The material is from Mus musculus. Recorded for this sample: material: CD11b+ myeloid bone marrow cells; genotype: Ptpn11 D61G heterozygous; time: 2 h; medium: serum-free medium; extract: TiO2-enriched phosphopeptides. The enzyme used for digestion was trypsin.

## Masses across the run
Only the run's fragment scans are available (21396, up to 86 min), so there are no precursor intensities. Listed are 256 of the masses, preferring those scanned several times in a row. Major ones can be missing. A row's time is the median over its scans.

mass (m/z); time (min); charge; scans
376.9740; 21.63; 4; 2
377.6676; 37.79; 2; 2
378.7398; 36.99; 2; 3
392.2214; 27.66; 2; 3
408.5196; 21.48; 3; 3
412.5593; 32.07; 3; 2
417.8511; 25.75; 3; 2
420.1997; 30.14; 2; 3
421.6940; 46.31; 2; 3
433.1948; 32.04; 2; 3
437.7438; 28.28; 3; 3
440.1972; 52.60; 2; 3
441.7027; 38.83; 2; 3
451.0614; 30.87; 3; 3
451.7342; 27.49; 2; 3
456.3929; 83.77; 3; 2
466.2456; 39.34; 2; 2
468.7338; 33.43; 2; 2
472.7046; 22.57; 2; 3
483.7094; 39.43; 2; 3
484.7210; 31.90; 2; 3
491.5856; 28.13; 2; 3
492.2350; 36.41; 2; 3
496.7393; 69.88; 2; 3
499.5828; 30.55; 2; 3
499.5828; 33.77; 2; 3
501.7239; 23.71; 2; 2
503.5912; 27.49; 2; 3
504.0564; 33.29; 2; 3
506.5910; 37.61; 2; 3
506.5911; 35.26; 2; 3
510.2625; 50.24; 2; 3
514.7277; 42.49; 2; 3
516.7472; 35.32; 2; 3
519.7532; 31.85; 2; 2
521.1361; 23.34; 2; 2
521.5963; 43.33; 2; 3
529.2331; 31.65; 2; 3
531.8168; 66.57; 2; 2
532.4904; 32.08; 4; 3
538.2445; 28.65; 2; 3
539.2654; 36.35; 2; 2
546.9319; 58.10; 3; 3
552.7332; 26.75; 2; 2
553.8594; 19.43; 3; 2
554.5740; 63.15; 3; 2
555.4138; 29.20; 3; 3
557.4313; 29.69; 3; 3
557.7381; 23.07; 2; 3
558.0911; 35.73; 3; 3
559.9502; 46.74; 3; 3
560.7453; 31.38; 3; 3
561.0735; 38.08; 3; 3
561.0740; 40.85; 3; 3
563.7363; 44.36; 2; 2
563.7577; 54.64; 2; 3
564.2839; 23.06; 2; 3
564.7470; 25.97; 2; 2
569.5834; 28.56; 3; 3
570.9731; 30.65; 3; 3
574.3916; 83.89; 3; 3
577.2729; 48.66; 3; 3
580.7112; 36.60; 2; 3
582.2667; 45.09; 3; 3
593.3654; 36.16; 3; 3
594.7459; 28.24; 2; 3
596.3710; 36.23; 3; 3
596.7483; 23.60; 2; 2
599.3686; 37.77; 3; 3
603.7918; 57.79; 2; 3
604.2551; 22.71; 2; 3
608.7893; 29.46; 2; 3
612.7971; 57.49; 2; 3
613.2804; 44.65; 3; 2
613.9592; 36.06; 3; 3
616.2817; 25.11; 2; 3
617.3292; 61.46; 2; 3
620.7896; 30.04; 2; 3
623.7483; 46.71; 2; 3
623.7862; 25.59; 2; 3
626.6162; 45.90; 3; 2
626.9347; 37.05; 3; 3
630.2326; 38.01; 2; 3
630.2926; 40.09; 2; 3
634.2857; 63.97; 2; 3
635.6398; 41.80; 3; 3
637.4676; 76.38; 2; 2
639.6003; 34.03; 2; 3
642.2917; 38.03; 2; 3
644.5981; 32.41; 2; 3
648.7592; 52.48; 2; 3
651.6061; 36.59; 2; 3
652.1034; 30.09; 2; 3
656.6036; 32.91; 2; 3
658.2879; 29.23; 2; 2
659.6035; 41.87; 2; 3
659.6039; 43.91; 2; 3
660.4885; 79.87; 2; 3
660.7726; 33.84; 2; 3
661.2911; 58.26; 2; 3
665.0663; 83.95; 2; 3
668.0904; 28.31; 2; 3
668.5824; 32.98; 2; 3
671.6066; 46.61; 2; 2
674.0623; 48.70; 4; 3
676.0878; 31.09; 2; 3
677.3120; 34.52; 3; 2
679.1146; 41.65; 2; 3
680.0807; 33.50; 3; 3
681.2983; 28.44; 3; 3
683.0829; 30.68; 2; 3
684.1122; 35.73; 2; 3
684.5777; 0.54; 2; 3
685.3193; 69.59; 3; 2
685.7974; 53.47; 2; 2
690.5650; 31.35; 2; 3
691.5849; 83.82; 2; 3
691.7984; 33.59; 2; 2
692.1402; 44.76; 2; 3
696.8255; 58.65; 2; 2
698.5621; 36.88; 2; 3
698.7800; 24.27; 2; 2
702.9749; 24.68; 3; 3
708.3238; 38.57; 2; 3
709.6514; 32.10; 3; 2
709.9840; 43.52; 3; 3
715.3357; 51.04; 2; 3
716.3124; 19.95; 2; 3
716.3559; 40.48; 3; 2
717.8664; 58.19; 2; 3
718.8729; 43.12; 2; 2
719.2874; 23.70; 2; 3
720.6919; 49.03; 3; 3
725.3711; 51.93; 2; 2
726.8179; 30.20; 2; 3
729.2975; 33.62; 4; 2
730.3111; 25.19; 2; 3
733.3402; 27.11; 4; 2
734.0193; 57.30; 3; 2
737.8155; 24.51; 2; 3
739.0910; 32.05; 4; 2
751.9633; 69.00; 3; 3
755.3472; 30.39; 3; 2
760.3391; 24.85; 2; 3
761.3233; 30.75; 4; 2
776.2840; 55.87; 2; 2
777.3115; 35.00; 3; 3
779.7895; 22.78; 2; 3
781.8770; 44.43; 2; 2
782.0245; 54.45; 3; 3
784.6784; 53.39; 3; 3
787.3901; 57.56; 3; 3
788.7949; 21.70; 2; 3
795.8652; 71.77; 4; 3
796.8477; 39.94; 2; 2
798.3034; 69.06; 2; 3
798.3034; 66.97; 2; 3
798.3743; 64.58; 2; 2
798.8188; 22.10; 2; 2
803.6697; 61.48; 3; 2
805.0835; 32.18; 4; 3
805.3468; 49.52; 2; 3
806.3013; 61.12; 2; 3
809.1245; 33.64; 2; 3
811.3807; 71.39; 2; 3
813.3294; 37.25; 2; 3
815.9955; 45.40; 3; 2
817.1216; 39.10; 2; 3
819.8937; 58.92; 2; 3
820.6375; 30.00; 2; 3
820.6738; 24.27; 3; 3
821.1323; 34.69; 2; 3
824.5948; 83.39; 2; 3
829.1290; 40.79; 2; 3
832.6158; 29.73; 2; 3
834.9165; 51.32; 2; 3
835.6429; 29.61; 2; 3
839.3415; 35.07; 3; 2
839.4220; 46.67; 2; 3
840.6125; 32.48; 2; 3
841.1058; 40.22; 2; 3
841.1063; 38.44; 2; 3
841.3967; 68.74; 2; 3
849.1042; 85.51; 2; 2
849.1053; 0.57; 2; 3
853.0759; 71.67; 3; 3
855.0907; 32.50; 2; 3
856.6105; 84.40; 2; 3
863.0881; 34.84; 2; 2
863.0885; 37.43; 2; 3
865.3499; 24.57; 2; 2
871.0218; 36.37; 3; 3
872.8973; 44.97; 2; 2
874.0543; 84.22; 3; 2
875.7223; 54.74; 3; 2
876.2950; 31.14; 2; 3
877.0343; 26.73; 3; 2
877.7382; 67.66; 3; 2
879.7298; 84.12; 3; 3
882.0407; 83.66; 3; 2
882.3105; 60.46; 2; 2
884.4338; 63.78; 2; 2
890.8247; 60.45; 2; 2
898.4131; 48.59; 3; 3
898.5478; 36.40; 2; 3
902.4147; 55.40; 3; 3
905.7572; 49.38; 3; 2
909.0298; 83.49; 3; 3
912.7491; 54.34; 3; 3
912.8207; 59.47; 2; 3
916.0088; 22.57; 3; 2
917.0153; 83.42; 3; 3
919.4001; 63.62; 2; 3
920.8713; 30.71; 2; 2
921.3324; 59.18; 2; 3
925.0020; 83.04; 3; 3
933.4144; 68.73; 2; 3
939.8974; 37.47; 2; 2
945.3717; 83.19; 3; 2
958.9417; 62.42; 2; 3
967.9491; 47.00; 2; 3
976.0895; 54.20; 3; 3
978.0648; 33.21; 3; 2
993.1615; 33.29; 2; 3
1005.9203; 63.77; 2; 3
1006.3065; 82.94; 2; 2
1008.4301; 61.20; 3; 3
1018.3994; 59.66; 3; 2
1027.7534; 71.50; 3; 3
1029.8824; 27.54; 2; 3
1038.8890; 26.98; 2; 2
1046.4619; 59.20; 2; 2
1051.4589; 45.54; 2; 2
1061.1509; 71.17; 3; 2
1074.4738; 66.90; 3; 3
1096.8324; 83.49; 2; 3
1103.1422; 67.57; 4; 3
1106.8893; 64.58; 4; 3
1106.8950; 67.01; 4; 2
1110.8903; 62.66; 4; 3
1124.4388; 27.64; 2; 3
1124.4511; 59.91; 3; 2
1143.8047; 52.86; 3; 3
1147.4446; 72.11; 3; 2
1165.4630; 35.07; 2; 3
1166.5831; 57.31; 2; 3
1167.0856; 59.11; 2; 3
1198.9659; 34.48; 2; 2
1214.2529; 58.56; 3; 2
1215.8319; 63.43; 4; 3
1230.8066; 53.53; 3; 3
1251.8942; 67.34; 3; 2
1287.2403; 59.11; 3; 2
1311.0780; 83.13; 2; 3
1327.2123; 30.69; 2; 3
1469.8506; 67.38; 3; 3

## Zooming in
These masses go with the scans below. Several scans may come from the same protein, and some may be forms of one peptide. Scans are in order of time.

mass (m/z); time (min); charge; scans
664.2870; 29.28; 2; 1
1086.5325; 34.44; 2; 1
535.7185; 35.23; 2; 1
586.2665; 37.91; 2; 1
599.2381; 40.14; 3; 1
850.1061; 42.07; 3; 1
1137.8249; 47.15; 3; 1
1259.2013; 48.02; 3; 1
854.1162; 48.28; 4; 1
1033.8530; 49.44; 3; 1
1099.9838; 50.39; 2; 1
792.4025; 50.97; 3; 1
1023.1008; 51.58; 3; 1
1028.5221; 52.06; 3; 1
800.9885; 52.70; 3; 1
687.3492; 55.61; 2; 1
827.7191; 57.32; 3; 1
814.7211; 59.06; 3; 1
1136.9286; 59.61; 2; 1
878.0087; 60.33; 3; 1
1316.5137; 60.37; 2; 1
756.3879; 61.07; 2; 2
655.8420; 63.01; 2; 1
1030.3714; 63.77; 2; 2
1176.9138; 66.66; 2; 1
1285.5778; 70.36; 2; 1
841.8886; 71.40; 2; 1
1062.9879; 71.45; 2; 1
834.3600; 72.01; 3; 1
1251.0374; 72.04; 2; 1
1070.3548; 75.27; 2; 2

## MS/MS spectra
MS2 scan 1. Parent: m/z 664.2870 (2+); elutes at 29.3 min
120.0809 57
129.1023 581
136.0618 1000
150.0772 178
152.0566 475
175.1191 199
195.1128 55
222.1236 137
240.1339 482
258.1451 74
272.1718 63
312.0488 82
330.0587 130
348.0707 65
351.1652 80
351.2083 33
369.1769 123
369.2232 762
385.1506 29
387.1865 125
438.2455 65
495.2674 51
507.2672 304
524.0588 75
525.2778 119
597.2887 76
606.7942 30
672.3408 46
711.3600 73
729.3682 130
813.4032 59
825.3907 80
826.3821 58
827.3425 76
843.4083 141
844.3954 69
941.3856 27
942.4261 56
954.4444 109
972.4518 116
Peptide: EKENGFSS[Phospho]PPR
Reliability: 0.95
Protein: DNA topoisomerase 1 (Top1, Q04750)
Matched peaks: 120.0809 (F immonium) | 175.1191 (y1) | 195.1128 (int PP) | 240.1339 (b2-H2O) | 258.1451 (b2) | 272.1718 (y2) | 369.1769 (b3-H2O) | 369.2232 (y3) | 387.1865 (b3) | 438.2455 (y4-H3PO4) | 525.2778 (y5-H3PO4) | 672.3408 (y6-H3PO4) | 729.3682 (y7-H3PO4) | 827.3425 (y7) | 843.4083 (y8-H3PO4) | 941.3856 (y8) | 972.4518 (y9-H3PO4)

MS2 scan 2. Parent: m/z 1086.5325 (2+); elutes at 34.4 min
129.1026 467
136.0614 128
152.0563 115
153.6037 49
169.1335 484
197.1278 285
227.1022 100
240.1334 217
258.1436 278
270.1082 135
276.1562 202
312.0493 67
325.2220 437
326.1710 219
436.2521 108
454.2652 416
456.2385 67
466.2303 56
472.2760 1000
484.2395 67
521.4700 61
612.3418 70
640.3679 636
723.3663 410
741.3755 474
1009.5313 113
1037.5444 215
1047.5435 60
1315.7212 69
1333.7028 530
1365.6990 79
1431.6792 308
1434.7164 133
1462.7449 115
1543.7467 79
Peptide: ASEPVKEPVQTAQS[Phospho]PAPVEK
Reliability: 0.90
Protein: SR-related and CTD-associated factor 8 (Scaf8, Q6DID3)
Matched peaks: 129.1026 (y1-H2O) | 169.1335 (int PV-CO) | 197.1278 (int PV) | 227.1022 (int EP) | 258.1436 (y2-H2O) | 270.1082 (b3-H2O) | 276.1562 (y2) | 325.2220 (int PVK) | 326.1710 (int EPV) | 454.2652 (y4-H2O) | 466.2303 (b5-H2O) | 472.2760 (y4) | 484.2395 (b5) | 612.3418 (b6) | 640.3679 (y6) | 723.3663 (b7-H2O) | 741.3755 (b7) | 1009.5313 (y10-H3PO4) | 1037.5444 (precursor-H3PO4^2+) | 1047.5435 (b10-H2O) | 1333.7028 (y13-H3PO4) | 1365.6990 (b13) | 1431.6792 (y13) | 1434.7164 (b14-H3PO4) | 1462.7449 (y14-H3PO4)

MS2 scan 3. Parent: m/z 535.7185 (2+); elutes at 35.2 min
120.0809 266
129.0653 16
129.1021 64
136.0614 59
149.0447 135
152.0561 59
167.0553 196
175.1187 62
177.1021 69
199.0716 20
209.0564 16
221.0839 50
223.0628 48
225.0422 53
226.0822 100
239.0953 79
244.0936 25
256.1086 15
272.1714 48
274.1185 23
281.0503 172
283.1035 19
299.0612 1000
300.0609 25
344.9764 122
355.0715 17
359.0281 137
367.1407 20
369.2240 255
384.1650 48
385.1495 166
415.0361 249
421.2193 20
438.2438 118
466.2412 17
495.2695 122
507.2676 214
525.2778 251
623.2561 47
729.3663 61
Compared with scan 1, this peptide measures about 257.14 Da lighter. Shared peaks include that scan's y1, y2 and y3.
Peptide: ENGFSS[Phospho]PPR
Reliability: 0.95
Protein: DNA topoisomerase 1 (Top1, Q04750)
Matched peaks: 120.0809 (F immonium) | 175.1187 (y1) | 226.0822 (b2-H2O) | 244.0936 (b2) | 272.1714 (y2) | 283.1035 (b3-H2O) | 369.2240 (y3) | 438.2438 (y4-H3PO4) | 525.2778 (y5-H3PO4) | 623.2561 (y5) | 729.3663 (y7-H3PO4)

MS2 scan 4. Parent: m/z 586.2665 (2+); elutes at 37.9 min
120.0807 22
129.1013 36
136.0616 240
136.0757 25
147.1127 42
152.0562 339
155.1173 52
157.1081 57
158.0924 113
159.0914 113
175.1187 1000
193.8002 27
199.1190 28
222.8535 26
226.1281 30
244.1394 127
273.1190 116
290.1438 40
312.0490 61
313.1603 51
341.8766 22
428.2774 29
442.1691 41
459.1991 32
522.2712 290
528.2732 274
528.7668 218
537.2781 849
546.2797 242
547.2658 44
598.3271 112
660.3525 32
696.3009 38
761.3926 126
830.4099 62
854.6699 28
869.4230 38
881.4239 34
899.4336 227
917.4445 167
Peptide: RSS[Phospho]TLAWDR
Reliability: 0.90
Could also be: RS[Phospho]STLAWDR (confidence 0.10)
The site of the modification is ambiguous.
Protein: Inositol 1,4,5-triphosphate receptor associated 2 (Irag2, Q60664)
Matched peaks for the leading candidate: 157.1081 (y1-H2O) | 158.0924 (y1-NH3) | 159.0914 (W immonium) | 175.1187 (y1) | 226.1281 (b2-H2O) | 244.1394 (b2) | 273.1190 (y2-NH3) | 290.1438 (y2) | 313.1603 (b3-H3PO4) | 459.1991 (y3-NH3) | 537.2781 (precursor-H3PO4^2+) | 547.2658 (y4) | 598.3271 (b6-H3PO4) | 660.3525 (y5) | 696.3009 (b6) | 761.3926 (y6) | 830.4099 (y7-H3PO4) | 899.4336 (b8-H3PO4) | 917.4445 (y8-H3PO4)

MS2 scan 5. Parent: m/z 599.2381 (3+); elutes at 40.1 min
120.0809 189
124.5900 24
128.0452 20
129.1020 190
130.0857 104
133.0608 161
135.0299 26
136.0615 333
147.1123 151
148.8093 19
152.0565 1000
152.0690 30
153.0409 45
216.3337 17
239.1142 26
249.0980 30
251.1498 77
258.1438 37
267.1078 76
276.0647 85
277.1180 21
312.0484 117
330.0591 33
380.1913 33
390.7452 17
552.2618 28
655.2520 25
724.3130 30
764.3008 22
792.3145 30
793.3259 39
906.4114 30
Peptide: DC[Carbamidomethyl]LHEHLS[Phospho]GDEFEK
Reliability: 0.99
Protein: Transcription factor E2F8 (E2f8, Q58FA4)
Matched peaks: 120.0809 (F immonium) | 129.1020 (y1-H2O) | 130.0857 (y1-NH3) | 147.1123 (y1) | 258.1438 (y2-H2O) | 276.0647 (b2) | 380.1913 (int LHE) | 552.2618 (y4) | 655.2520 (b5) | 724.3130 (y6) | 792.3145 (b6) | 793.3259 (y7-H3PO4) | 906.4114 (y8-H3PO4)

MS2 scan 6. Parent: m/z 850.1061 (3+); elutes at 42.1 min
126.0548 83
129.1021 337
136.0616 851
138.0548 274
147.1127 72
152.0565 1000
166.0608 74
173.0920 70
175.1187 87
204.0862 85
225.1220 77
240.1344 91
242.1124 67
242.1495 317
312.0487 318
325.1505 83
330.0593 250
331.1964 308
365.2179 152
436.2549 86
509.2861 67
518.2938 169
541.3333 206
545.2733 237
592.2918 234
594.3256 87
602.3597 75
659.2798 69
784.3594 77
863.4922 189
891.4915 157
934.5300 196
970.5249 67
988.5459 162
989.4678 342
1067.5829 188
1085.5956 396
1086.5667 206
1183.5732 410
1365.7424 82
Peptide: LQEKPPAVATSTAAPPPPSS[Phospho]PLPSK
Reliability: 0.70
Could also be: LQEKPPAVATSTAAPPPPS[Phospho]SPLPSK (confidence 0.15)
The site of the modification is ambiguous.
Protein: Ubiquitin-associated protein 2-like (Ubap2l, Q80X50)
Matched peaks for the leading candidate: 129.1021 (y1-H2O) | 147.1127 (y1) | 173.0920 (int AT) | 225.1220 (b2-NH3) | 240.1344 (int AAP) | 242.1495 (b2) | 331.1964 (y3) | 365.2179 (int PPAV) | 436.2549 (int PPAVA) | 509.2861 (b10-H2O^2+) | 518.2938 (b10^2+) | 541.3333 (y5) | 592.2918 (y11^2+) | 659.2798 (int PPSS[Phospho]PL) | 863.4922 (b8) | 891.4915 (y9-H3PO4) | 934.5300 (b9) | 988.5459 (y10-H3PO4) | 989.4678 (y9) | 1085.5956 (y11-H3PO4) | 1183.5732 (y11) | 1365.7424 (b14)

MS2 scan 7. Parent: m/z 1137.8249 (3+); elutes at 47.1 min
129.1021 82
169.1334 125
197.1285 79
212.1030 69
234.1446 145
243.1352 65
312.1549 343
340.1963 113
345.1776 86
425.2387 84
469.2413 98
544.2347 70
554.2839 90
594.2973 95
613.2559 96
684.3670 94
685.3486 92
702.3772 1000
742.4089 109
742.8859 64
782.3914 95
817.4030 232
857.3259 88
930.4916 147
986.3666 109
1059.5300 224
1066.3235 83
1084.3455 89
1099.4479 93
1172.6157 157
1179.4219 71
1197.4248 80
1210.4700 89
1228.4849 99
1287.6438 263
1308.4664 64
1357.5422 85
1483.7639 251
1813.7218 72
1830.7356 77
Peptide: EREES[Phospho]EDELEETNGSNPVDIEIDPNKESK
Reliability: 0.99
Protein: REST corepressor 1 (Rcor1, Q8CFE3)
Matched peaks: 129.1021 (y1-H2O) | 169.1334 (int PV-CO) | 197.1285 (int PV) | 212.1030 (int NP) | 234.1446 (y2) | 243.1352 (int EL) | 312.1549 (int PVD) | 340.1963 (int PNK) | 345.1776 (y3-H2O) | 425.2387 (int PVDI) | 469.2413 (int PNKE) | 544.2347 (b4) | 554.2839 (int PVDIE) | 613.2559 (b5-H3PO4) | 684.3670 (y6-H2O) | 685.3486 (y6-NH3) | 702.3772 (y6) | 817.4030 (y7) | 857.3259 (b7-H3PO4) | 930.4916 (y8) | 986.3666 (b8-H3PO4) | 1059.5300 (y9) | 1084.3455 (b8) | 1099.4479 (b9-H3PO4) | 1172.6157 (y10) | 1179.4219 (b9-H2O) | 1197.4248 (b9) | 1228.4849 (b10-H3PO4) | 1287.6438 (y11) | 1308.4664 (b10-H2O) | 1357.5422 (b11-H3PO4) | 1483.7639 (y13) | 1830.7356 (b16-H3PO4)

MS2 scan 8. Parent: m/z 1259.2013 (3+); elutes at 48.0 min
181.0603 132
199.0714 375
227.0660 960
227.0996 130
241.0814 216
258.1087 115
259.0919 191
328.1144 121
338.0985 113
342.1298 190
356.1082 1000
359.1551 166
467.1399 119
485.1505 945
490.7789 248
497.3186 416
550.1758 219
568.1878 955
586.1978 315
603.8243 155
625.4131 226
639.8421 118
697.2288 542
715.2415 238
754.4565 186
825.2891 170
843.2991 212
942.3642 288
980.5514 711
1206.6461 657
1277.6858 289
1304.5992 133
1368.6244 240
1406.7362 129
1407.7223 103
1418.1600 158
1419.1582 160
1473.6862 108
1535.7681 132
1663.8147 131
Peptide: [Acetyl]-S[Phospho]DEETEQVEEEAQEEEVQEEAPEPEEKPRPK
Reliability: 0.99
Protein: Isoform B3e17 of Troponin T, fast skeletal muscle (Tnnt3, Q9QZ47-10)
Matched peaks: 227.0660 (b2-H3PO4) | 241.0814 (int EE-H2O) | 258.1087 (int EQ) | 259.0919 (int EE) | 356.1082 (b3-H3PO4) | 359.1551 (int TEQ) | 485.1505 (b4-H3PO4) | 490.7789 (y8^2+) | 497.3186 (y4) | 586.1978 (b5-H3PO4) | 603.8243 (y10^2+) | 625.4131 (y5) | 715.2415 (b6-H3PO4) | 754.4565 (y6) | 843.2991 (b7-H3PO4) | 942.3642 (b8-H3PO4) | 980.5514 (y8) | 1206.6461 (y10) | 1277.6858 (y11) | 1368.6244 (y23^2+) | 1406.7362 (y12) | 1418.1600 (y24^2+) | 1473.6862 (y25-NH3^2+) | 1535.7681 (y13) | 1663.8147 (y14)

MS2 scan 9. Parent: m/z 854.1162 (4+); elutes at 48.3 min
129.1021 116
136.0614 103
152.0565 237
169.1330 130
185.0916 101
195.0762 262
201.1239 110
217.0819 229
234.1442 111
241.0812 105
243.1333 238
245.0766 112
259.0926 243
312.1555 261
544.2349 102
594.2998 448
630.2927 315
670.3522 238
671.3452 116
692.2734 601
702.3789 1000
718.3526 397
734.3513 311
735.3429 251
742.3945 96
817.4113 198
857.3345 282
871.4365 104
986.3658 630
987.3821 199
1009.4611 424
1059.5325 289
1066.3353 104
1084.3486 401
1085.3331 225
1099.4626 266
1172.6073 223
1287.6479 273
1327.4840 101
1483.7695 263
Peptide: EREES[Phospho]EDELEETN[Deamidated]GSNPVDIEIDPNKESK as its M+1 isotope
Reliability: 0.85
Protein: REST corepressor 1 (Rcor1, Q8CFE3)
Matched peaks: 129.1021 (y1-H2O) | 217.0819 (int TN[Deamidated]) | 234.1442 (y2) | 241.0812 (int EE-H2O) | 243.1333 (int EL) | 245.0766 (int ED) | 259.0926 (int EE) | 312.1555 (int PVD) | 544.2349 (b4) | 702.3789 (y6) | 742.3945 (y13^2+) | 817.4113 (y7) | 857.3345 (b7-H3PO4) | 871.4365 (y16^2+) | 986.3658 (b8-H3PO4) | 1059.5325 (y9) | 1066.3353 (b8-H2O) | 1084.3486 (b8) | 1099.4626 (b9-H3PO4) | 1172.6073 (y10) | 1287.6479 (y11) | 1483.7695 (y13)

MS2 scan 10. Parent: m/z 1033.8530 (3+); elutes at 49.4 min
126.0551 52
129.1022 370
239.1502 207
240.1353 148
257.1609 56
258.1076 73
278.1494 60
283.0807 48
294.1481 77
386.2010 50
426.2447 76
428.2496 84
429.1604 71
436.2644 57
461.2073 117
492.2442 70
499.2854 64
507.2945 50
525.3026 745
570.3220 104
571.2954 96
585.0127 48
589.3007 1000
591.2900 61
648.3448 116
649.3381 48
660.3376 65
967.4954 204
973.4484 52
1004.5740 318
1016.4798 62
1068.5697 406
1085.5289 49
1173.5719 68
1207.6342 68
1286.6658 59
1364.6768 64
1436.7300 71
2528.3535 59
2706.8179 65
Peptide: KQELANSSDVTLPDRPLS[Phospho]PPLTAPPTM[Oxidation]K
Reliability: 0.90
Protein: Rap1 GTPase-activating protein 2 (Rap1gap2, Q5SVL6)
Matched peaks: 129.1022 (y1-H2O) | 239.1502 (b2-H2O) | 240.1353 (b2-NH3) | 257.1609 (b2) | 258.1076 (int QE) | 294.1481 (y2) | 386.2010 (b3) | 428.2496 (y4-CH4SO) | 492.2442 (y4) | 499.2854 (b4) | 525.3026 (y5-CH4SO) | 570.3220 (b5) | 571.2954 (y5-H2O) | 589.3007 (y5) | 660.3376 (y6) | 967.4954 (b18-H3PO4^2+) | 973.4484 (b9) | 1004.5740 (y10-CH4SO) | 1016.4798 (b18^2+) | 1068.5697 (y10) | 1173.5719 (b11) | 1286.6658 (b12)

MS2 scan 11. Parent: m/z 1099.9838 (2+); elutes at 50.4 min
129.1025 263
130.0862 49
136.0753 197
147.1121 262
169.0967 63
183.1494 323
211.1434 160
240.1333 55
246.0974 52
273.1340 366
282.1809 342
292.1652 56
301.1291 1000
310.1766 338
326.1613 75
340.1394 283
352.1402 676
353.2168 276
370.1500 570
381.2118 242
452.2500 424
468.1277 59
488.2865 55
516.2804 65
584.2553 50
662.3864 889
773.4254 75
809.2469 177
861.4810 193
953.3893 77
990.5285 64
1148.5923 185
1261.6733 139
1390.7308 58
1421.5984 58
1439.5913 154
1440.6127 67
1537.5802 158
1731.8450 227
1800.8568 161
Peptide: HYS[Phospho]PEDELSAEAQPIAAYK
Reliability: 0.99
Protein: Uncharacterized protein FLJ45252 homolog (Q6PIU9)
Matched peaks: 129.1025 (y1-H2O) | 130.0862 (y1-NH3) | 136.0753 (Y immonium) | 147.1121 (y1) | 183.1494 (int PI-CO) | 211.1434 (int PI) | 273.1340 (a2) | 282.1809 (int PIA) | 292.1652 (y2-H2O) | 301.1291 (b2) | 310.1766 (y2) | 353.2168 (int PIAA) | 370.1500 (b3-H3PO4) | 381.2118 (y3) | 452.2500 (y4) | 468.1277 (b3) | 516.2804 (int PIAAY) | 584.2553 (int PEDEL) | 662.3864 (y6) | 773.4254 (y7-NH3) | 809.2469 (b6) | 861.4810 (y8) | 953.3893 (b8-H3PO4) | 990.5285 (y9) | 1148.5923 (y11) | 1261.6733 (y12) | 1390.7308 (y13) | 1439.5913 (b13-H3PO4) | 1537.5802 (b13) | 1731.8450 (y16) | 1800.8568 (y17-H3PO4)

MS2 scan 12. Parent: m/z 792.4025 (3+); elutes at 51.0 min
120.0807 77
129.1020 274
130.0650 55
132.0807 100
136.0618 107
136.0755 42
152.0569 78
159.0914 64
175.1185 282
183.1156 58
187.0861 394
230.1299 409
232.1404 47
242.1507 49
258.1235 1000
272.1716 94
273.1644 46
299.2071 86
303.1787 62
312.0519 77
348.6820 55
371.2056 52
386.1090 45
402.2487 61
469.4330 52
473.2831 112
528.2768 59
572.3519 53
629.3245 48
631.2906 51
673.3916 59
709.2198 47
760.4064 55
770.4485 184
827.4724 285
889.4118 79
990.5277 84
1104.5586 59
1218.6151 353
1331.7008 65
Peptide: AWIGGVGDC[Carbamidomethyl]KLGGNYGPTVAVQR
Reliability: 0.99
Protein: Branched-chain-amino-acid aminotransferase, mitochondrial (Bcat2, O35855)
Matched peaks: 136.0755 (Y immonium) | 159.0914 (W immonium) | 175.1185 (y1) | 230.1299 (a2) | 258.1235 (b2) | 299.2071 (int KLG) | 303.1787 (y2) | 371.2056 (b3) | 402.2487 (y3) | 473.2831 (y4) | 572.3519 (y5) | 673.3916 (y6) | 770.4485 (y7) | 827.4724 (y8) | 990.5277 (y9) | 1104.5586 (y10) | 1218.6151 (y12) | 1331.7008 (y13)

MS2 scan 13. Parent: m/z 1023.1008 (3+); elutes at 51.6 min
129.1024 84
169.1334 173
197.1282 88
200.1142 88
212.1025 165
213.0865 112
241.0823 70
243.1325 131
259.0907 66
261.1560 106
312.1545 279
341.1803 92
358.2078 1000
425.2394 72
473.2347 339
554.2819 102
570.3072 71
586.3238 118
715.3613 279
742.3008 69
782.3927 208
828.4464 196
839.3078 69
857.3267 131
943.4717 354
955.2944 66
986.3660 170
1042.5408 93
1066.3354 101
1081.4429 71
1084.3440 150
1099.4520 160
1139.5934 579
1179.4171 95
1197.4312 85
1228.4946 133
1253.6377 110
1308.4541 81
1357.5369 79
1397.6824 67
Relative to scan 7, this peptide measures about 344.17 Da lighter. Recurring here: scan 7's b8 and b9. Shifted by that mass: that scan's y6 to 358.2078 (y3 here), y7 to 473.2347 (y4 here), y8 to 586.3238 (y5 here), y9 to 715.3613 (y6 here), y10 to 828.4464 (y7 here).
Peptide: EREES[Phospho]EDELEETNGSNPVDIEIDPNK
Reliability: 0.99
Protein: REST corepressor 1 (Rcor1, Q8CFE3)
Matched peaks: 129.1024 (y1-H2O) | 169.1334 (int PV-CO) | 197.1282 (int PV) | 212.1025 (int NP) | 213.0865 (int DP) | 241.0823 (int EE-H2O) | 243.1325 (int EL) | 259.0907 (int EE) | 261.1560 (y2) | 312.1545 (int PVD) | 341.1803 (y3-NH3) | 358.2078 (y3) | 425.2394 (int PVDI) | 473.2347 (y4) | 554.2819 (int PVDIE) | 586.3238 (y5) | 715.3613 (y6) | 742.3008 (b6-H3PO4) | 828.4464 (y7) | 857.3267 (b7-H3PO4) | 943.4717 (y8) | 955.2944 (b7) | 986.3660 (b8-H3PO4) | 1042.5408 (y9) | 1066.3354 (b8-H2O) | 1084.3440 (b8) | 1099.4520 (b9-H3PO4) | 1139.5934 (y10) | 1179.4171 (b9-H2O) | 1197.4312 (b9) | 1228.4946 (b10-H3PO4) | 1253.6377 (y11) | 1308.4541 (b10-H2O) | 1357.5369 (b11-H3PO4) | 1397.6824 (y13)

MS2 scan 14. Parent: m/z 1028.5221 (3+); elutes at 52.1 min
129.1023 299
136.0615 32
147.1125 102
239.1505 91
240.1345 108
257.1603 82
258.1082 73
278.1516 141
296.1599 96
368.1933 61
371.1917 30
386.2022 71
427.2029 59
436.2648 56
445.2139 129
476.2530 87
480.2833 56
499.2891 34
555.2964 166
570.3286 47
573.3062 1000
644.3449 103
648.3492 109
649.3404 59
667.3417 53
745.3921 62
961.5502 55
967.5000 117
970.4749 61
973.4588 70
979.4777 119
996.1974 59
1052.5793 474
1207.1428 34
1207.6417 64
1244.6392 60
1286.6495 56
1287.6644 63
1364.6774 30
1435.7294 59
Against scan 10, the neutral mass is about 15.99 Da lighter. Shared peaks include that scan's b2, b3, b4, b5, b9 and b12. Moved by the same mass: that scan's y2 to 278.1516, y4 to 476.2530, y5 to 573.3062, y6 to 644.3449, y10 to 1052.5793.
Peptide: KQELANSSDVTLPDRPLS[Phospho]PPLTAPPTMK
Reliability: 0.90
Protein: Rap1 GTPase-activating protein 2 (Rap1gap2, Q5SVL6)
Matched peaks: 129.1023 (y1-H2O) | 147.1125 (y1) | 239.1505 (b2-H2O) | 240.1345 (b2-NH3) | 257.1603 (b2) | 258.1082 (int QE) | 278.1516 (y2) | 296.1599 (int PPT) | 368.1933 (b3-H2O) | 371.1917 (int QEL) | 386.2022 (b3) | 427.2029 (int PPTM) | 476.2530 (y4) | 480.2833 (int PPLTA) | 499.2891 (b4) | 555.2964 (y5-H2O) | 570.3286 (b5) | 573.3062 (y5) | 644.3449 (y6) | 667.3417 (b6-NH3) | 745.3921 (y7) | 967.5000 (b18-H3PO4^2+) | 973.4588 (b9) | 1052.5793 (y10) | 1207.1428 (b23-H3PO4^2+) | 1207.6417 (b23-H3PO4^2+ isotope) | 1286.6495 (b12)

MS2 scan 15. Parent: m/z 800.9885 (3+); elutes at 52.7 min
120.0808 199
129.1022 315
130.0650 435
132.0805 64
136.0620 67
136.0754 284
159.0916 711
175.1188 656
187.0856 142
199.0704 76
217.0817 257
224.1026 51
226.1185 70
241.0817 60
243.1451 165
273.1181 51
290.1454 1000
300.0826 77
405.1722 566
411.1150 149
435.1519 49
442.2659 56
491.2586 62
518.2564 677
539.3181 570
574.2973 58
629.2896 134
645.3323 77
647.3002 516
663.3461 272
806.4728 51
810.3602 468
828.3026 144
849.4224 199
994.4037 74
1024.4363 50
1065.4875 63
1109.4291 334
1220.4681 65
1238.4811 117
Peptide: KNTFTAWSEEDS[Phospho]DYEIDDR
Reliability: 0.99
Protein: La-related protein 1 (Larp1, Q6ZQ58)
Matched peaks: 120.0808 (F immonium) | 136.0754 (Y immonium) | 159.0916 (W immonium) | 175.1188 (y1) | 199.0704 (int SE-H2O) | 217.0817 (int SE) | 226.1185 (b2-NH3) | 243.1451 (b2) | 273.1181 (y2-NH3) | 290.1454 (y2) | 405.1722 (y3) | 491.2586 (b4) | 518.2564 (y4) | 574.2973 (b5-H2O) | 629.2896 (y5-H2O) | 645.3323 (b6-H2O) | 647.3002 (y5) | 663.3461 (b6) | 810.3602 (y6) | 849.4224 (b7) | 994.4037 (y8-H3PO4) | 1065.4875 (b9) | 1109.4291 (y9-H3PO4) | 1238.4811 (y10-H3PO4)

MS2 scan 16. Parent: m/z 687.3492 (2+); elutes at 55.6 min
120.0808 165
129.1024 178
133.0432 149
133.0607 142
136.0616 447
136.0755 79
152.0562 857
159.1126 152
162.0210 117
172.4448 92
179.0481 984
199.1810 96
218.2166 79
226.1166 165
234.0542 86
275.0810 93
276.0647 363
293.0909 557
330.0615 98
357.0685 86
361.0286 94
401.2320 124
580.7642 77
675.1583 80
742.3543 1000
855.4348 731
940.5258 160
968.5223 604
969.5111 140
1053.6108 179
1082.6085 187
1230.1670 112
Peptide: RIMPEDIIINC[Carbamidomethyl]
Reliability: 0.99
Protein: DNA topoisomerase 1 (Top1, Q04750)
Matched peaks: 133.0432 (C(cam) immonium) | 179.0481 (y1) | 275.0810 (y2-H2O) | 276.0647 (y2-NH3) | 293.0909 (y2) | 401.2320 (b3) | 742.3543 (b6) | 855.4348 (b7) | 940.5258 (a8) | 968.5223 (b8)

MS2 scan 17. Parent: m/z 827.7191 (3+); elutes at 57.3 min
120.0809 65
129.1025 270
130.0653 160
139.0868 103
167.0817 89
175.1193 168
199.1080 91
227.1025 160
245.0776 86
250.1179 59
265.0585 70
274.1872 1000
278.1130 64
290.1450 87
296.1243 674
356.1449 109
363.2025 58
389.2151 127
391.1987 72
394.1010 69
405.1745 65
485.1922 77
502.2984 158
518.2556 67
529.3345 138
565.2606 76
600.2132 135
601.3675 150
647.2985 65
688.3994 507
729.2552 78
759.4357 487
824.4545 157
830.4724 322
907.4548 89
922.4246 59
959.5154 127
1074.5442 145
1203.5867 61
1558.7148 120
Peptide: S[Phospho]PESSIKIPEEEDEAASVLDVR as its M+1 isotope
Reliability: 0.99
Protein: REST corepressor 1 (Rcor1, Q8CFE3)
Matched peaks: 167.0817 (b2-H3PO4) | 175.1193 (y1) | 199.1080 (int PE-CO) | 227.1025 (int PE) | 245.0776 (int ED) | 265.0585 (b2) | 274.1872 (y2) | 296.1243 (b3-H3PO4) | 356.1449 (int PEE) | 389.2151 (y3) | 394.1010 (b3) | 405.1745 (b7^2+) | 502.2984 (y4) | 600.2132 (int PEEED) | 601.3675 (y5) | 688.3994 (y6) | 729.2552 (int PEEEDE) | 759.4357 (y7) | 824.4545 (b8-H3PO4) | 830.4724 (y8) | 922.4246 (b8) | 959.5154 (y9) | 1074.5442 (y10) | 1203.5867 (y11) | 1558.7148 (y14)

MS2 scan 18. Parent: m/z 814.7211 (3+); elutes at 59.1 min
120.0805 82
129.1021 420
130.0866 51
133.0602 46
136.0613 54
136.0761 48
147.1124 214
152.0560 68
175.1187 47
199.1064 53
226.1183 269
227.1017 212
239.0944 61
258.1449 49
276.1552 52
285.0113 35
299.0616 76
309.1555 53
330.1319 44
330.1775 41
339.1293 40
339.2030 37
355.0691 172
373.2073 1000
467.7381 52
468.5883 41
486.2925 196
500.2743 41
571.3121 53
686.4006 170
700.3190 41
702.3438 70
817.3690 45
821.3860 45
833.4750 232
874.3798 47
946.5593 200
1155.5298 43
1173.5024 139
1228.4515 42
Peptide: KIEEAMDGSET[Phospho]PQLFTVLPEK
Reliability: 0.75
Could also be: KIEEAMDGS[Phospho]ETPQLFTVLPEK (confidence 0.20)
The site of the modification is ambiguous.
Protein: Splicing factor 3B subunit 2 (Sf3b2, Q3UJB0)
Matched peaks for the leading candidate: 120.0805 (F immonium) | 129.1021 (y1-H2O) | 130.0866 (y1-NH3) | 147.1124 (y1) | 199.1064 (int PE-CO) | 226.1183 (int PQ) | 227.1017 (int PE) | 258.1449 (y2-H2O) | 276.1552 (y2) | 339.2030 (int PQL) | 373.2073 (y3) | 486.2925 (y4) | 500.2743 (b4) | 571.3121 (b5) | 686.4006 (y6) | 702.3438 (b6) | 817.3690 (b7) | 833.4750 (y7) | 946.5593 (y8) | 1173.5024 (b11-H3PO4)

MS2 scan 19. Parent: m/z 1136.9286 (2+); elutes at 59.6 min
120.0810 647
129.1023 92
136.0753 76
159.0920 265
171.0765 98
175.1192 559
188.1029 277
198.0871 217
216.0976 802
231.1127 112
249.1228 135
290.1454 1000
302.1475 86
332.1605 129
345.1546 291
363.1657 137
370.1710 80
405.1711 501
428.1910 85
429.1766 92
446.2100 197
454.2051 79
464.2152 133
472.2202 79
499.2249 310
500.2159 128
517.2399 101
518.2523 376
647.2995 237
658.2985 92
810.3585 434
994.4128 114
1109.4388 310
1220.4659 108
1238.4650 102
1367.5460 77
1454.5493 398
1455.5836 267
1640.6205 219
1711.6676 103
Compared with scan 15, this peptide measures about 128.10 Da lighter. Recurring here: that scan's y1, y2, y3, y4, y5 and y6. Shifted by that mass: that scan's b4 to 363.1657 (b3 here).
Peptide: NTFTAWSEEDS[Phospho]DYEIDDR
Reliability: 0.99
Protein: La-related protein 1 (Larp1, Q6ZQ58)
Matched peaks: 120.0810 (F immonium) | 136.0753 (Y immonium) | 159.0920 (W immonium) | 175.1192 (y1) | 188.1029 (a2) | 198.0871 (b2-H2O) | 216.0976 (b2) | 231.1127 (int TF-H2O) | 249.1228 (int TF) | 290.1454 (y2) | 345.1546 (b3-H2O) | 363.1657 (b3) | 405.1711 (y3) | 446.2100 (b4-H2O) | 464.2152 (b4) | 517.2399 (b5-H2O) | 518.2523 (y4) | 647.2995 (y5) | 810.3585 (y6) | 994.4128 (y8-H3PO4) | 1109.4388 (y9-H3PO4) | 1238.4650 (y10-H3PO4) | 1454.5493 (y12-H3PO4) | 1640.6205 (y13-H3PO4) | 1711.6676 (y14-H3PO4)

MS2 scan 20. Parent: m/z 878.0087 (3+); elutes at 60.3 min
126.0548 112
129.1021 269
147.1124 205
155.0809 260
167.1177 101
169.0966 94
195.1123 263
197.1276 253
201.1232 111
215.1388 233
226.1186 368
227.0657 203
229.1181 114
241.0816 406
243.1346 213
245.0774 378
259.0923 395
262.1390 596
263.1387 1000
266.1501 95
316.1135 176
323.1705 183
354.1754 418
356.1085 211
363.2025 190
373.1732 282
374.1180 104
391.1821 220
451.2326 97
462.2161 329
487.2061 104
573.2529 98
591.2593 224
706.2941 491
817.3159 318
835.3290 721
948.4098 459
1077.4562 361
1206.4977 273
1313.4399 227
Peptide: LSEQS[Phospho]GEEEEDLEEIEDEAEDK
Reliability: 0.85
Could also be: LS[Phospho]EQSGEEEEDLEEIEDEAEDK (confidence 0.15)
The site of the modification is ambiguous.
Protein: Protein THEMIS2 (Themis2, Q91YX0)
Matched peaks for the leading candidate: 129.1021 (y1-H2O) | 147.1124 (y1) | 201.1232 (b2) | 215.1388 (int LE-CO) | 227.0657 (int ED-H2O) | 229.1181 (int DL) | 241.0816 (int EE-H2O) | 243.1346 (int LE) | 245.0774 (int ED) | 259.0923 (int EE) | 262.1390 (y2) | 316.1135 (int GEE) | 356.1085 (int EED-H2O) | 373.1732 (y3-H2O) | 374.1180 (int EED) | 391.1821 (y3) | 462.2161 (y4) | 573.2529 (y5-H2O) | 591.2593 (y5) | 706.2941 (y6) | 817.3159 (y7-H2O) | 835.3290 (y7) | 948.4098 (y8) | 1077.4562 (y9) | 1206.4977 (y10) | 1313.4399 (b11)

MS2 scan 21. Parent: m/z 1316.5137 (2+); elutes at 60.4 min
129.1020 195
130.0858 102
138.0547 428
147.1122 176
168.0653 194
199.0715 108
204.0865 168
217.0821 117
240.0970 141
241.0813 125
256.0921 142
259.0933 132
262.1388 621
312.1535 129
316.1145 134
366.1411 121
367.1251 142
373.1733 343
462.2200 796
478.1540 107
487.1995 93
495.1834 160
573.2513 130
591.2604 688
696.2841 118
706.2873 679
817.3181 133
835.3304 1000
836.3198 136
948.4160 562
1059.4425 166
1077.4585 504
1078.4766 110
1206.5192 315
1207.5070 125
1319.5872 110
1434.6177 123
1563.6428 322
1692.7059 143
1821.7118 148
The same neutral mass as scan 20, in a different charge state and at about the same time. Shared peaks include scan 20's y2, y4, y5, y6, y7, y8, y9 and y10.
Peptide: LSEQS[Phospho]GEEEEDLEEIEDEAEDK
Reliability: 0.65
Could also be: LS[Phospho]EQSGEEEEDLEEIEDEAEDK (confidence 0.35)
The site of the modification is ambiguous.
Protein: Protein THEMIS2 (Themis2, Q91YX0)
Matched peaks for the leading candidate: 129.1020 (y1-H2O) | 130.0858 (y1-NH3) | 147.1122 (y1) | 199.0715 (int SE-H2O) | 217.0821 (int SE) | 241.0813 (int EE-H2O) | 259.0933 (int EE) | 262.1388 (y2) | 312.1535 (b3-H2O) | 316.1145 (int GEE) | 373.1733 (y3-H2O) | 462.2200 (y4) | 487.1995 (int EEDL) | 573.2513 (y5-H2O) | 591.2604 (y5) | 706.2873 (y6) | 817.3181 (y7-H2O) | 835.3304 (y7) | 948.4160 (y8) | 1059.4425 (y9-H2O) | 1077.4585 (y9) | 1206.5192 (y10) | 1319.5872 (y11) | 1434.6177 (y12) | 1563.6428 (y13) | 1692.7059 (y14) | 1821.7118 (y15)

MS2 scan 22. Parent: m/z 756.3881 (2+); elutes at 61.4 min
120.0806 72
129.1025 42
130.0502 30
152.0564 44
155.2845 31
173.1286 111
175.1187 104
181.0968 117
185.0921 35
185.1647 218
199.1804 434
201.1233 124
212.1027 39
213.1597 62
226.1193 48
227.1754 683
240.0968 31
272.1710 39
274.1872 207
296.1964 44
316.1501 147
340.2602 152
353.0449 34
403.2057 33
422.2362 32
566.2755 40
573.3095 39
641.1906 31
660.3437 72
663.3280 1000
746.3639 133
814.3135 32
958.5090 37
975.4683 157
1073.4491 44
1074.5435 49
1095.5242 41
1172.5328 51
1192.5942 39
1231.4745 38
Peptide: ILIVTQT[Phospho]PPYMR
Reliability: 0.95
Protein: La-related protein 1 (Larp1, Q6ZQ58)
Matched peaks: 173.1286 (int VT-CO) | 175.1187 (y1) | 185.1647 (int IV-CO) | 199.1804 (a2) | 201.1233 (int VT) | 213.1597 (int IV) | 227.1754 (b2) | 340.2602 (b3) | 566.2755 (y4) | 663.3280 (y5) | 746.3639 (y6-H3PO4) | 975.4683 (y8-H3PO4) | 1073.4491 (y8) | 1074.5435 (y9-H3PO4)

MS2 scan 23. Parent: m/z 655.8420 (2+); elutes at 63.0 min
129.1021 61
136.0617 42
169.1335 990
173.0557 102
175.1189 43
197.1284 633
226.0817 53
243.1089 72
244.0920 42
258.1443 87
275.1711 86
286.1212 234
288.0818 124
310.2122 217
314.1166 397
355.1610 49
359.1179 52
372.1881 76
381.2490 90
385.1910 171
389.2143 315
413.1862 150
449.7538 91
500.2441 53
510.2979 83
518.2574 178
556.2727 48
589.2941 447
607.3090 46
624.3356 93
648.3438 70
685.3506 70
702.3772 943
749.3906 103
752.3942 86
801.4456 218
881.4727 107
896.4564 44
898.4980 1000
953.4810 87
Peptide: unidentified

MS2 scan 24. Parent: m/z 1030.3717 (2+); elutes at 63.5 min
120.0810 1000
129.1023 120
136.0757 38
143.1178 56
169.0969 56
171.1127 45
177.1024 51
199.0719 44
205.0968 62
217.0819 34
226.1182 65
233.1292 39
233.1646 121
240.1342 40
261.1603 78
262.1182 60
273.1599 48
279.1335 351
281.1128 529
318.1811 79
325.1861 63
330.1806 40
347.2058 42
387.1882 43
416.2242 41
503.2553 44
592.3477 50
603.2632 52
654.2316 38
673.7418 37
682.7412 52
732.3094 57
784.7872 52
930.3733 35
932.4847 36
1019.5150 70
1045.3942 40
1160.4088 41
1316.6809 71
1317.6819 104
Peptide: KEESEES[Phospho]EDDM[Oxidation]GFGLFD
Reliability: 0.99
Protein: Large ribosomal subunit protein P1 (Rplp1, P47955)
Matched peaks: 120.0810 (F immonium) | 143.1178 (int GL-CO) | 171.1127 (int GL) | 177.1024 (int GF-CO) | 199.0719 (int ES-H2O) | 205.0968 (int GF) | 217.0819 (int ES) | 233.1646 (int LF-CO) | 240.1342 (b2-H2O) | 261.1603 (int LF) | 262.1182 (int GFG) | 281.1128 (y2) | 318.1811 (int FGL) | 387.1882 (b3) | 603.2632 (b5) | 654.2316 (b11-H3PO4^2+) | 682.7412 (b12-H3PO4^2+) | 732.3094 (b6) | 784.7872 (b14-H3PO4^2+) | 930.3733 (b8-H3PO4) | 1045.3942 (b9-H3PO4) | 1160.4088 (b10-H3PO4)

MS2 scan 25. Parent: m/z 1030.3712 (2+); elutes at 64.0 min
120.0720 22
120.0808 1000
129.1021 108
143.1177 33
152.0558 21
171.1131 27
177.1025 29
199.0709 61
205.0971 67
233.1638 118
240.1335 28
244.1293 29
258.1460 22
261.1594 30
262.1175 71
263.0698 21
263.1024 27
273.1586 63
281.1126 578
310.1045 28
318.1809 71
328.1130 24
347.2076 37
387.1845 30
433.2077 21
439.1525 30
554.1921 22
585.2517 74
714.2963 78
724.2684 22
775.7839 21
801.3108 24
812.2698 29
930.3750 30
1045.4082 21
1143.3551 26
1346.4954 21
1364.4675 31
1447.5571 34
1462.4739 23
Peptide: KEES[Phospho]EESEDDM[Oxidation]GFGLFD
Reliability: 0.99
Protein: Large ribosomal subunit protein P1 (Rplp1, P47955)
Matched peaks: 120.0808 (F immonium) | 143.1177 (int GL-CO) | 171.1131 (int GL) | 177.1025 (int GF-CO) | 205.0971 (int GF) | 233.1638 (int LF-CO) | 240.1335 (b2-H2O) | 258.1460 (b2) | 261.1594 (int LF) | 262.1175 (int GFG) | 263.0698 (int DM[Oxidation]) | 263.1024 (y2-H2O) | 281.1126 (y2) | 318.1809 (int FGL) | 387.1845 (b3) | 433.2077 (y4-H2O) | 554.1921 (b4) | 585.2517 (b5-H3PO4) | 714.2963 (b6-H3PO4) | 801.3108 (b7-H3PO4) | 812.2698 (b6) | 930.3750 (b8-H3PO4) | 1045.4082 (b9-H3PO4) | 1143.3551 (b9) | 1364.4675 (b12-H3PO4) | 1462.4739 (b12)

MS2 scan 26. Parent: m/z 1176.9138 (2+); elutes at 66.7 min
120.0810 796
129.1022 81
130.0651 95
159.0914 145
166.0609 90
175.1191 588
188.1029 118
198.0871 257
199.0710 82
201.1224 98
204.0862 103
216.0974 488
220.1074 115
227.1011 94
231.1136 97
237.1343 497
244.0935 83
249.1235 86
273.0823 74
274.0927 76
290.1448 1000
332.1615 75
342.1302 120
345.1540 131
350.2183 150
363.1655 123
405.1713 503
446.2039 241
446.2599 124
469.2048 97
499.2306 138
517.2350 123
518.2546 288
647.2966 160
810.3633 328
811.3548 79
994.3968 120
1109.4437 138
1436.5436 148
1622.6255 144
Compared with scan 19, the neutral mass is about 79.97 Da heavier. Shared peaks include that scan's b2, b3, y1, y2, y3, y4, y5 and y6.
Peptide: NTFTAWS[Phospho]EEDS[Phospho]DYEIDDR
Reliability: 0.75
Could also be: NTFT[Phospho]AWSEEDS[Phospho]DYEIDDR (confidence 0.20)
The site of the modification is ambiguous.
Protein: La-related protein 1 (Larp1, Q6ZQ58)
Matched peaks for the leading candidate: 120.0810 (F immonium) | 159.0914 (W immonium) | 175.1191 (y1) | 188.1029 (a2) | 198.0871 (b2-H2O) | 199.0710 (b2-NH3) | 216.0974 (b2) | 231.1136 (int TF-H2O) | 249.1235 (int TF) | 290.1448 (y2) | 345.1540 (b3-H2O) | 363.1655 (b3) | 405.1713 (y3) | 446.2039 (b4-H2O) | 517.2350 (b5-H2O) | 518.2546 (y4) | 647.2966 (y5) | 810.3633 (y6) | 1109.4437 (y9-H3PO4)

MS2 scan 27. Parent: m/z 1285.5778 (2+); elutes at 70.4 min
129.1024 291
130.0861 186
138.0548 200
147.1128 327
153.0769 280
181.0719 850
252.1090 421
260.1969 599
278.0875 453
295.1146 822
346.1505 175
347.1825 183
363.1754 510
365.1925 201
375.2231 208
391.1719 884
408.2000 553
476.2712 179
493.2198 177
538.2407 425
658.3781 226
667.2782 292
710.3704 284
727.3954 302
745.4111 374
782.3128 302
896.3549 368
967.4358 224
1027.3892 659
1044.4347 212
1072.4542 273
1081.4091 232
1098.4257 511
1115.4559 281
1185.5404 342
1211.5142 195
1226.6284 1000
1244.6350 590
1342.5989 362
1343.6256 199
Peptide: unidentified

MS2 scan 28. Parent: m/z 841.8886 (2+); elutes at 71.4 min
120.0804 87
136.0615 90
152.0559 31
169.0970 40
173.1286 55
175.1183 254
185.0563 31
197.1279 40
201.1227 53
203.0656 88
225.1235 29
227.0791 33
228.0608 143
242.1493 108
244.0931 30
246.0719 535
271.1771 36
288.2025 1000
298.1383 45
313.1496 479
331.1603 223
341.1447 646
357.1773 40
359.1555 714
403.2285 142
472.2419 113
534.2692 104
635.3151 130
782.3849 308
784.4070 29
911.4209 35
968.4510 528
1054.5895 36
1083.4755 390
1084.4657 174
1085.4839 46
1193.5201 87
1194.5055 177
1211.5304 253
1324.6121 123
Peptide: [Carbamyl]-DSLLQDGEFTMDLR
Reliability: 0.85
Protein: Profilin-1 (Pfn1, P62962)
Matched peaks: 120.0804 (F immonium) | 173.1286 (int SL-CO) | 175.1183 (y1) | 201.1227 (int SL) | 228.0608 (b2-H2O) | 242.1493 (int LQ) | 244.0931 (int QD) | 246.0719 (b2) | 271.1771 (y2-NH3) | 288.2025 (y2) | 331.1603 (a3) | 341.1447 (b3-H2O) | 357.1773 (int LQD) | 359.1555 (b3) | 403.2285 (y3) | 472.2419 (b4) | 534.2692 (y4) | 635.3151 (y5) | 782.3849 (y6) | 911.4209 (y7) | 968.4510 (y8) | 1083.4755 (y9) | 1193.5201 (y10-H2O) | 1194.5055 (y10-NH3) | 1211.5304 (y10) | 1324.6121 (y11)

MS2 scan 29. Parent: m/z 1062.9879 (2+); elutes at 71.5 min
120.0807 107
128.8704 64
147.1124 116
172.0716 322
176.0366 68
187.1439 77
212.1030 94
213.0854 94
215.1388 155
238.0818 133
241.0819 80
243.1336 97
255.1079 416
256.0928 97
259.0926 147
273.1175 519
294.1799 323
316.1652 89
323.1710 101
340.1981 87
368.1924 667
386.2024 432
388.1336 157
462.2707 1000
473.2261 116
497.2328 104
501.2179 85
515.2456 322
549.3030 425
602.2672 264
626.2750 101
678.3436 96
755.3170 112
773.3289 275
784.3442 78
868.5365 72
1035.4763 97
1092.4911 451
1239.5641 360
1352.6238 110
Peptide: [Carbamyl]-QTLEEELFGNNEESPAFK
Reliability: 0.90
Protein: Rap1 GTPase-activating protein 2 (Rap1gap2, Q5SVL6)
Matched peaks: 120.0807 (F immonium) | 147.1124 (y1) | 172.0716 (b1) | 187.1439 (int TL-CO) | 215.1388 (int TL) | 241.0819 (int EE-H2O) | 243.1336 (int LE) | 255.1079 (b2-H2O) | 256.0928 (b2-NH3) | 259.0926 (int EE) | 273.1175 (b2) | 294.1799 (y2) | 316.1652 (int PAF) | 368.1924 (b3-H2O) | 386.2024 (b3) | 388.1336 (int EEE) | 462.2707 (y4) | 473.2261 (int TLEE) | 497.2328 (b4-H2O) | 501.2179 (int LEEE) | 515.2456 (b4) | 549.3030 (y5) | 626.2750 (b5-H2O) | 678.3436 (y6) | 755.3170 (b6-H2O) | 773.3289 (b6) | 1035.4763 (y9) | 1092.4911 (y10) | 1239.5641 (y11)

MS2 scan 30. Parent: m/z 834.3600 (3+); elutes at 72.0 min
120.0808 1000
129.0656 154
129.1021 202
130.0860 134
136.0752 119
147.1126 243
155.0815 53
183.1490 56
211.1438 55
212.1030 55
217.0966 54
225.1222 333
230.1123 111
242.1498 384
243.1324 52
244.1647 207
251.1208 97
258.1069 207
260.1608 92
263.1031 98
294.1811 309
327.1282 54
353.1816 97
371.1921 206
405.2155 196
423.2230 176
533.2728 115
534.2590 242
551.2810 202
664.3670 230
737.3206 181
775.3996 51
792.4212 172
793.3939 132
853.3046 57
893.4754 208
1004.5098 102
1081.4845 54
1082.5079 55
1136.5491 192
Peptide: AGAEGS[Phospho]SNVFSMFDQTQIQEFK
Reliability: 0.45
Could also be: AGAEGSS[Phospho]NVFSMFDQTQIQEFK (confidence 0.40); AGAEGSSNVFS[Phospho]MFDQTQIQEFK (confidence 0.05)
The site of the modification is ambiguous.
Protein: Myosin regulatory light chain 11 (Myl11, P97457)
Matched peaks for the leading candidate: 120.0808 (F immonium) | 129.0656 (b2) | 129.1021 (y1-H2O) | 130.0860 (y1-NH3) | 147.1126 (y1) | 212.1030 (int QT-H2O) | 230.1123 (int QT) | 242.1498 (int QI) | 258.1069 (int QE) | 263.1031 (int FD) | 294.1811 (y2) | 353.1816 (int IQE-H2O) | 371.1921 (int IQE) | 405.2155 (y3-H2O) | 423.2230 (y3) | 533.2728 (y4-H2O) | 534.2590 (y4-NH3) | 551.2810 (y4) | 664.3670 (y5) | 775.3996 (y6-NH3) | 792.4212 (y6) | 853.3046 (b9) | 893.4754 (y7) | 1004.5098 (y8-NH3) | 1136.5491 (y9)

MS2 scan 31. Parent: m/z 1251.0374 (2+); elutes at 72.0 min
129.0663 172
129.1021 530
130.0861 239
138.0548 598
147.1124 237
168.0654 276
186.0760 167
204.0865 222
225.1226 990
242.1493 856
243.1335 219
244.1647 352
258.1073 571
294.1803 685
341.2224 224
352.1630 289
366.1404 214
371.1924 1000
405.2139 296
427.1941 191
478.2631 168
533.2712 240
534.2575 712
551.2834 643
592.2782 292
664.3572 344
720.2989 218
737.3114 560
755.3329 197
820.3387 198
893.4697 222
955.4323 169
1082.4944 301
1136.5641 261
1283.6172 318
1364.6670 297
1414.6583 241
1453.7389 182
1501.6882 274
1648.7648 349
Peptide: AGAEGS[Phospho]SNVFSMFDQTQIQEFK
Reliability: 0.50
Could also be: AGAEGSS[Phospho]NVFSMFDQTQIQEFK (confidence 0.50)
The site of the modification is ambiguous.
Protein: Myosin regulatory light chain 11 (Myl11, P97457)
Matched peaks for the leading candidate: 129.0663 (b2) | 129.1021 (y1-H2O) | 130.0861 (y1-NH3) | 147.1124 (y1) | 258.1073 (int GAE) | 294.1803 (y2) | 371.1924 (int IQE) | 405.2139 (y3-H2O) | 533.2712 (y4-H2O) | 534.2575 (y4-NH3) | 551.2834 (y4) | 664.3572 (y5) | 755.3329 (b9-H3PO4) | 893.4697 (y7) | 1136.5641 (y9) | 1283.6172 (y10) | 1414.6583 (y11) | 1501.6882 (y12) | 1648.7648 (y13)

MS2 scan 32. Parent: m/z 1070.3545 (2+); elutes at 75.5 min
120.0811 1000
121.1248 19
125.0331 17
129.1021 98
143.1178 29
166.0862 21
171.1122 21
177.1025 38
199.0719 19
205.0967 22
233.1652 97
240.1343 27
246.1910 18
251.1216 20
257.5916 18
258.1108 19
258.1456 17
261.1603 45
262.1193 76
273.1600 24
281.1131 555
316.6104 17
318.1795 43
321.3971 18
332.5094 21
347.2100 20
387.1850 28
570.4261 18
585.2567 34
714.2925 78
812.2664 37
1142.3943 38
Relative to scan 24, the neutral mass is about 79.97 Da heavier. Recurring here: scan 24's b3 and y2. Moved by the same mass: that scan's b6 to 812.2664.
Peptide: KEES[Phospho]EES[Phospho]EDDM[Oxidation]GFGLFD
Reliability: 0.90
Protein: Large ribosomal subunit protein P1 (Rplp1, P47955)
Matched peaks: 120.0811 (F immonium) | 143.1178 (int GL-CO) | 171.1122 (int GL) | 177.1025 (int GF-CO) | 205.0967 (int GF) | 233.1652 (int LF-CO) | 240.1343 (b2-H2O) | 258.1456 (b2) | 261.1603 (int LF) | 262.1193 (int GFG) | 281.1131 (y2) | 318.1795 (int FGL) | 387.1850 (b3) | 585.2567 (b5-H3PO4) | 714.2925 (b6-H3PO4) | 812.2664 (b6)

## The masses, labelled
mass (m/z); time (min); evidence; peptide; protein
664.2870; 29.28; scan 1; EKENGFSS[Phospho]PPR; Top1
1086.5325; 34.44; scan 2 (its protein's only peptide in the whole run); ASEPVKEPVQTAQS[Phospho]PAPVEK; Scaf8 (rests on one peptide)
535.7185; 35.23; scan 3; ENGFSS[Phospho]PPR; Top1
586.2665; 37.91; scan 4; RSS[Phospho]TLAWDR (site uncertain); Irag2
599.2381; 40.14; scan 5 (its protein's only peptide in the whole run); DC[Carbamidomethyl]LHEHLS[Phospho]GDEFEK; E2f8 (rests on one peptide)
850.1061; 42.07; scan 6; LQEKPPAVATSTAAPPPPSS[Phospho]PLPSK (site uncertain); Ubap2l
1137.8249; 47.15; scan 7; EREES[Phospho]EDELEETNGSNPVDIEIDPNKESK; Rcor1
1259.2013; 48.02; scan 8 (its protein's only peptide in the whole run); [Acetyl]-S[Phospho]DEETEQVEEEAQEEEVQEEAPEPEEKPRPK; Tnnt3 (rests on one peptide)
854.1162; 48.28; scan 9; EREES[Phospho]EDELEETN[Deamidated]GSNPVDIEIDPNKESK as its M+1 isotope; Rcor1
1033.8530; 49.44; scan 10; KQELANSSDVTLPDRPLS[Phospho]PPLTAPPTM[Oxidation]K; Rap1gap2
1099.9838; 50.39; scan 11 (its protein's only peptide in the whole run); HYS[Phospho]PEDELSAEAQPIAAYK; Uncharacterized protein FLJ45252 homolog (Q6PIU9) (rests on one peptide)
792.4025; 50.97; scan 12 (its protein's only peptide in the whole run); AWIGGVGDC[Carbamidomethyl]KLGGNYGPTVAVQR; Bcat2 (rests on one peptide)
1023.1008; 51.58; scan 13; EREES[Phospho]EDELEETNGSNPVDIEIDPNK; Rcor1
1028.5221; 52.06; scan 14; KQELANSSDVTLPDRPLS[Phospho]PPLTAPPTMK; Rap1gap2
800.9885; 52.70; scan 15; KNTFTAWSEEDS[Phospho]DYEIDDR; Larp1
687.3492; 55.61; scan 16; RIMPEDIIINC[Carbamidomethyl]; Top1
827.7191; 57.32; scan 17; S[Phospho]PESSIKIPEEEDEAASVLDVR as its M+1 isotope; Rcor1
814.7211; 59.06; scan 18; KIEEAMDGSET[Phospho]PQLFTVLPEK (site uncertain); Sf3b2
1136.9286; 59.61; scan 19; NTFTAWSEEDS[Phospho]DYEIDDR; Larp1
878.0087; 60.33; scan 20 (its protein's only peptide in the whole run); LSEQS[Phospho]GEEEEDLEEIEDEAEDK (site uncertain); Themis2 (rests on one peptide)
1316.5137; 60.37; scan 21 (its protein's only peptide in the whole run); LSEQS[Phospho]GEEEEDLEEIEDEAEDK (site uncertain); Themis2 (rests on one peptide)
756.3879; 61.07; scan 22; ILIVTQT[Phospho]PPYMR; Larp1
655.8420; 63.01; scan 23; unknown; -
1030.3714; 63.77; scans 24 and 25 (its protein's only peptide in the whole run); KEES[Phospho]EESEDDM[Oxidation]GFGLFD; Rplp1 (rests on one peptide)
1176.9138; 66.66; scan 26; NTFTAWS[Phospho]EEDS[Phospho]DYEIDDR (site uncertain); Larp1
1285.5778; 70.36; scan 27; unknown; -
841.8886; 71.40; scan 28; [Carbamyl]-DSLLQDGEFTMDLR; Pfn1
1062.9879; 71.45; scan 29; [Carbamyl]-QTLEEELFGNNEESPAFK; Rap1gap2
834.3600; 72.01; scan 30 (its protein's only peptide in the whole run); AGAEGS[Phospho]SNVFSMFDQTQIQEFK (site uncertain); Myl11 (rests on one peptide)
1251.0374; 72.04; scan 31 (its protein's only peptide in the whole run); AGAEGS[Phospho]SNVFSMFDQTQIQEFK (site uncertain); Myl11 (rests on one peptide)
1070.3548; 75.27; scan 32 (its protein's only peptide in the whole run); KEES[Phospho]EES[Phospho]EDDM[Oxidation]GFGLFD; Rplp1 (rests on one peptide)

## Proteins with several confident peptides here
- Scans 1, 3 and 16: 3 peptides of DNA topoisomerase 1 (Top1, Q04750). These scans cover residues 107-117 and 378-388 of its 767 residues.
- Scans 7, 9, 13 and 17: 3 peptides of REST corepressor 1 (Rcor1, Q8CFE3). These scans cover residues 250-278 and 454-475 of its 480 residues.
- Scans 10, 14 and 29: 2 peptides of Rap1 GTPase-activating protein 2 (Rap1gap2, Q5SVL6). These scans cover residues 9-36 and 252-269 of its 712 residues.
- Scans 15, 19, 22 and 26: 3 peptides of La-related protein 1 (Larp1, Q6ZQ58). These scans cover residues 597-615 and 620-631 of its 1072 residues.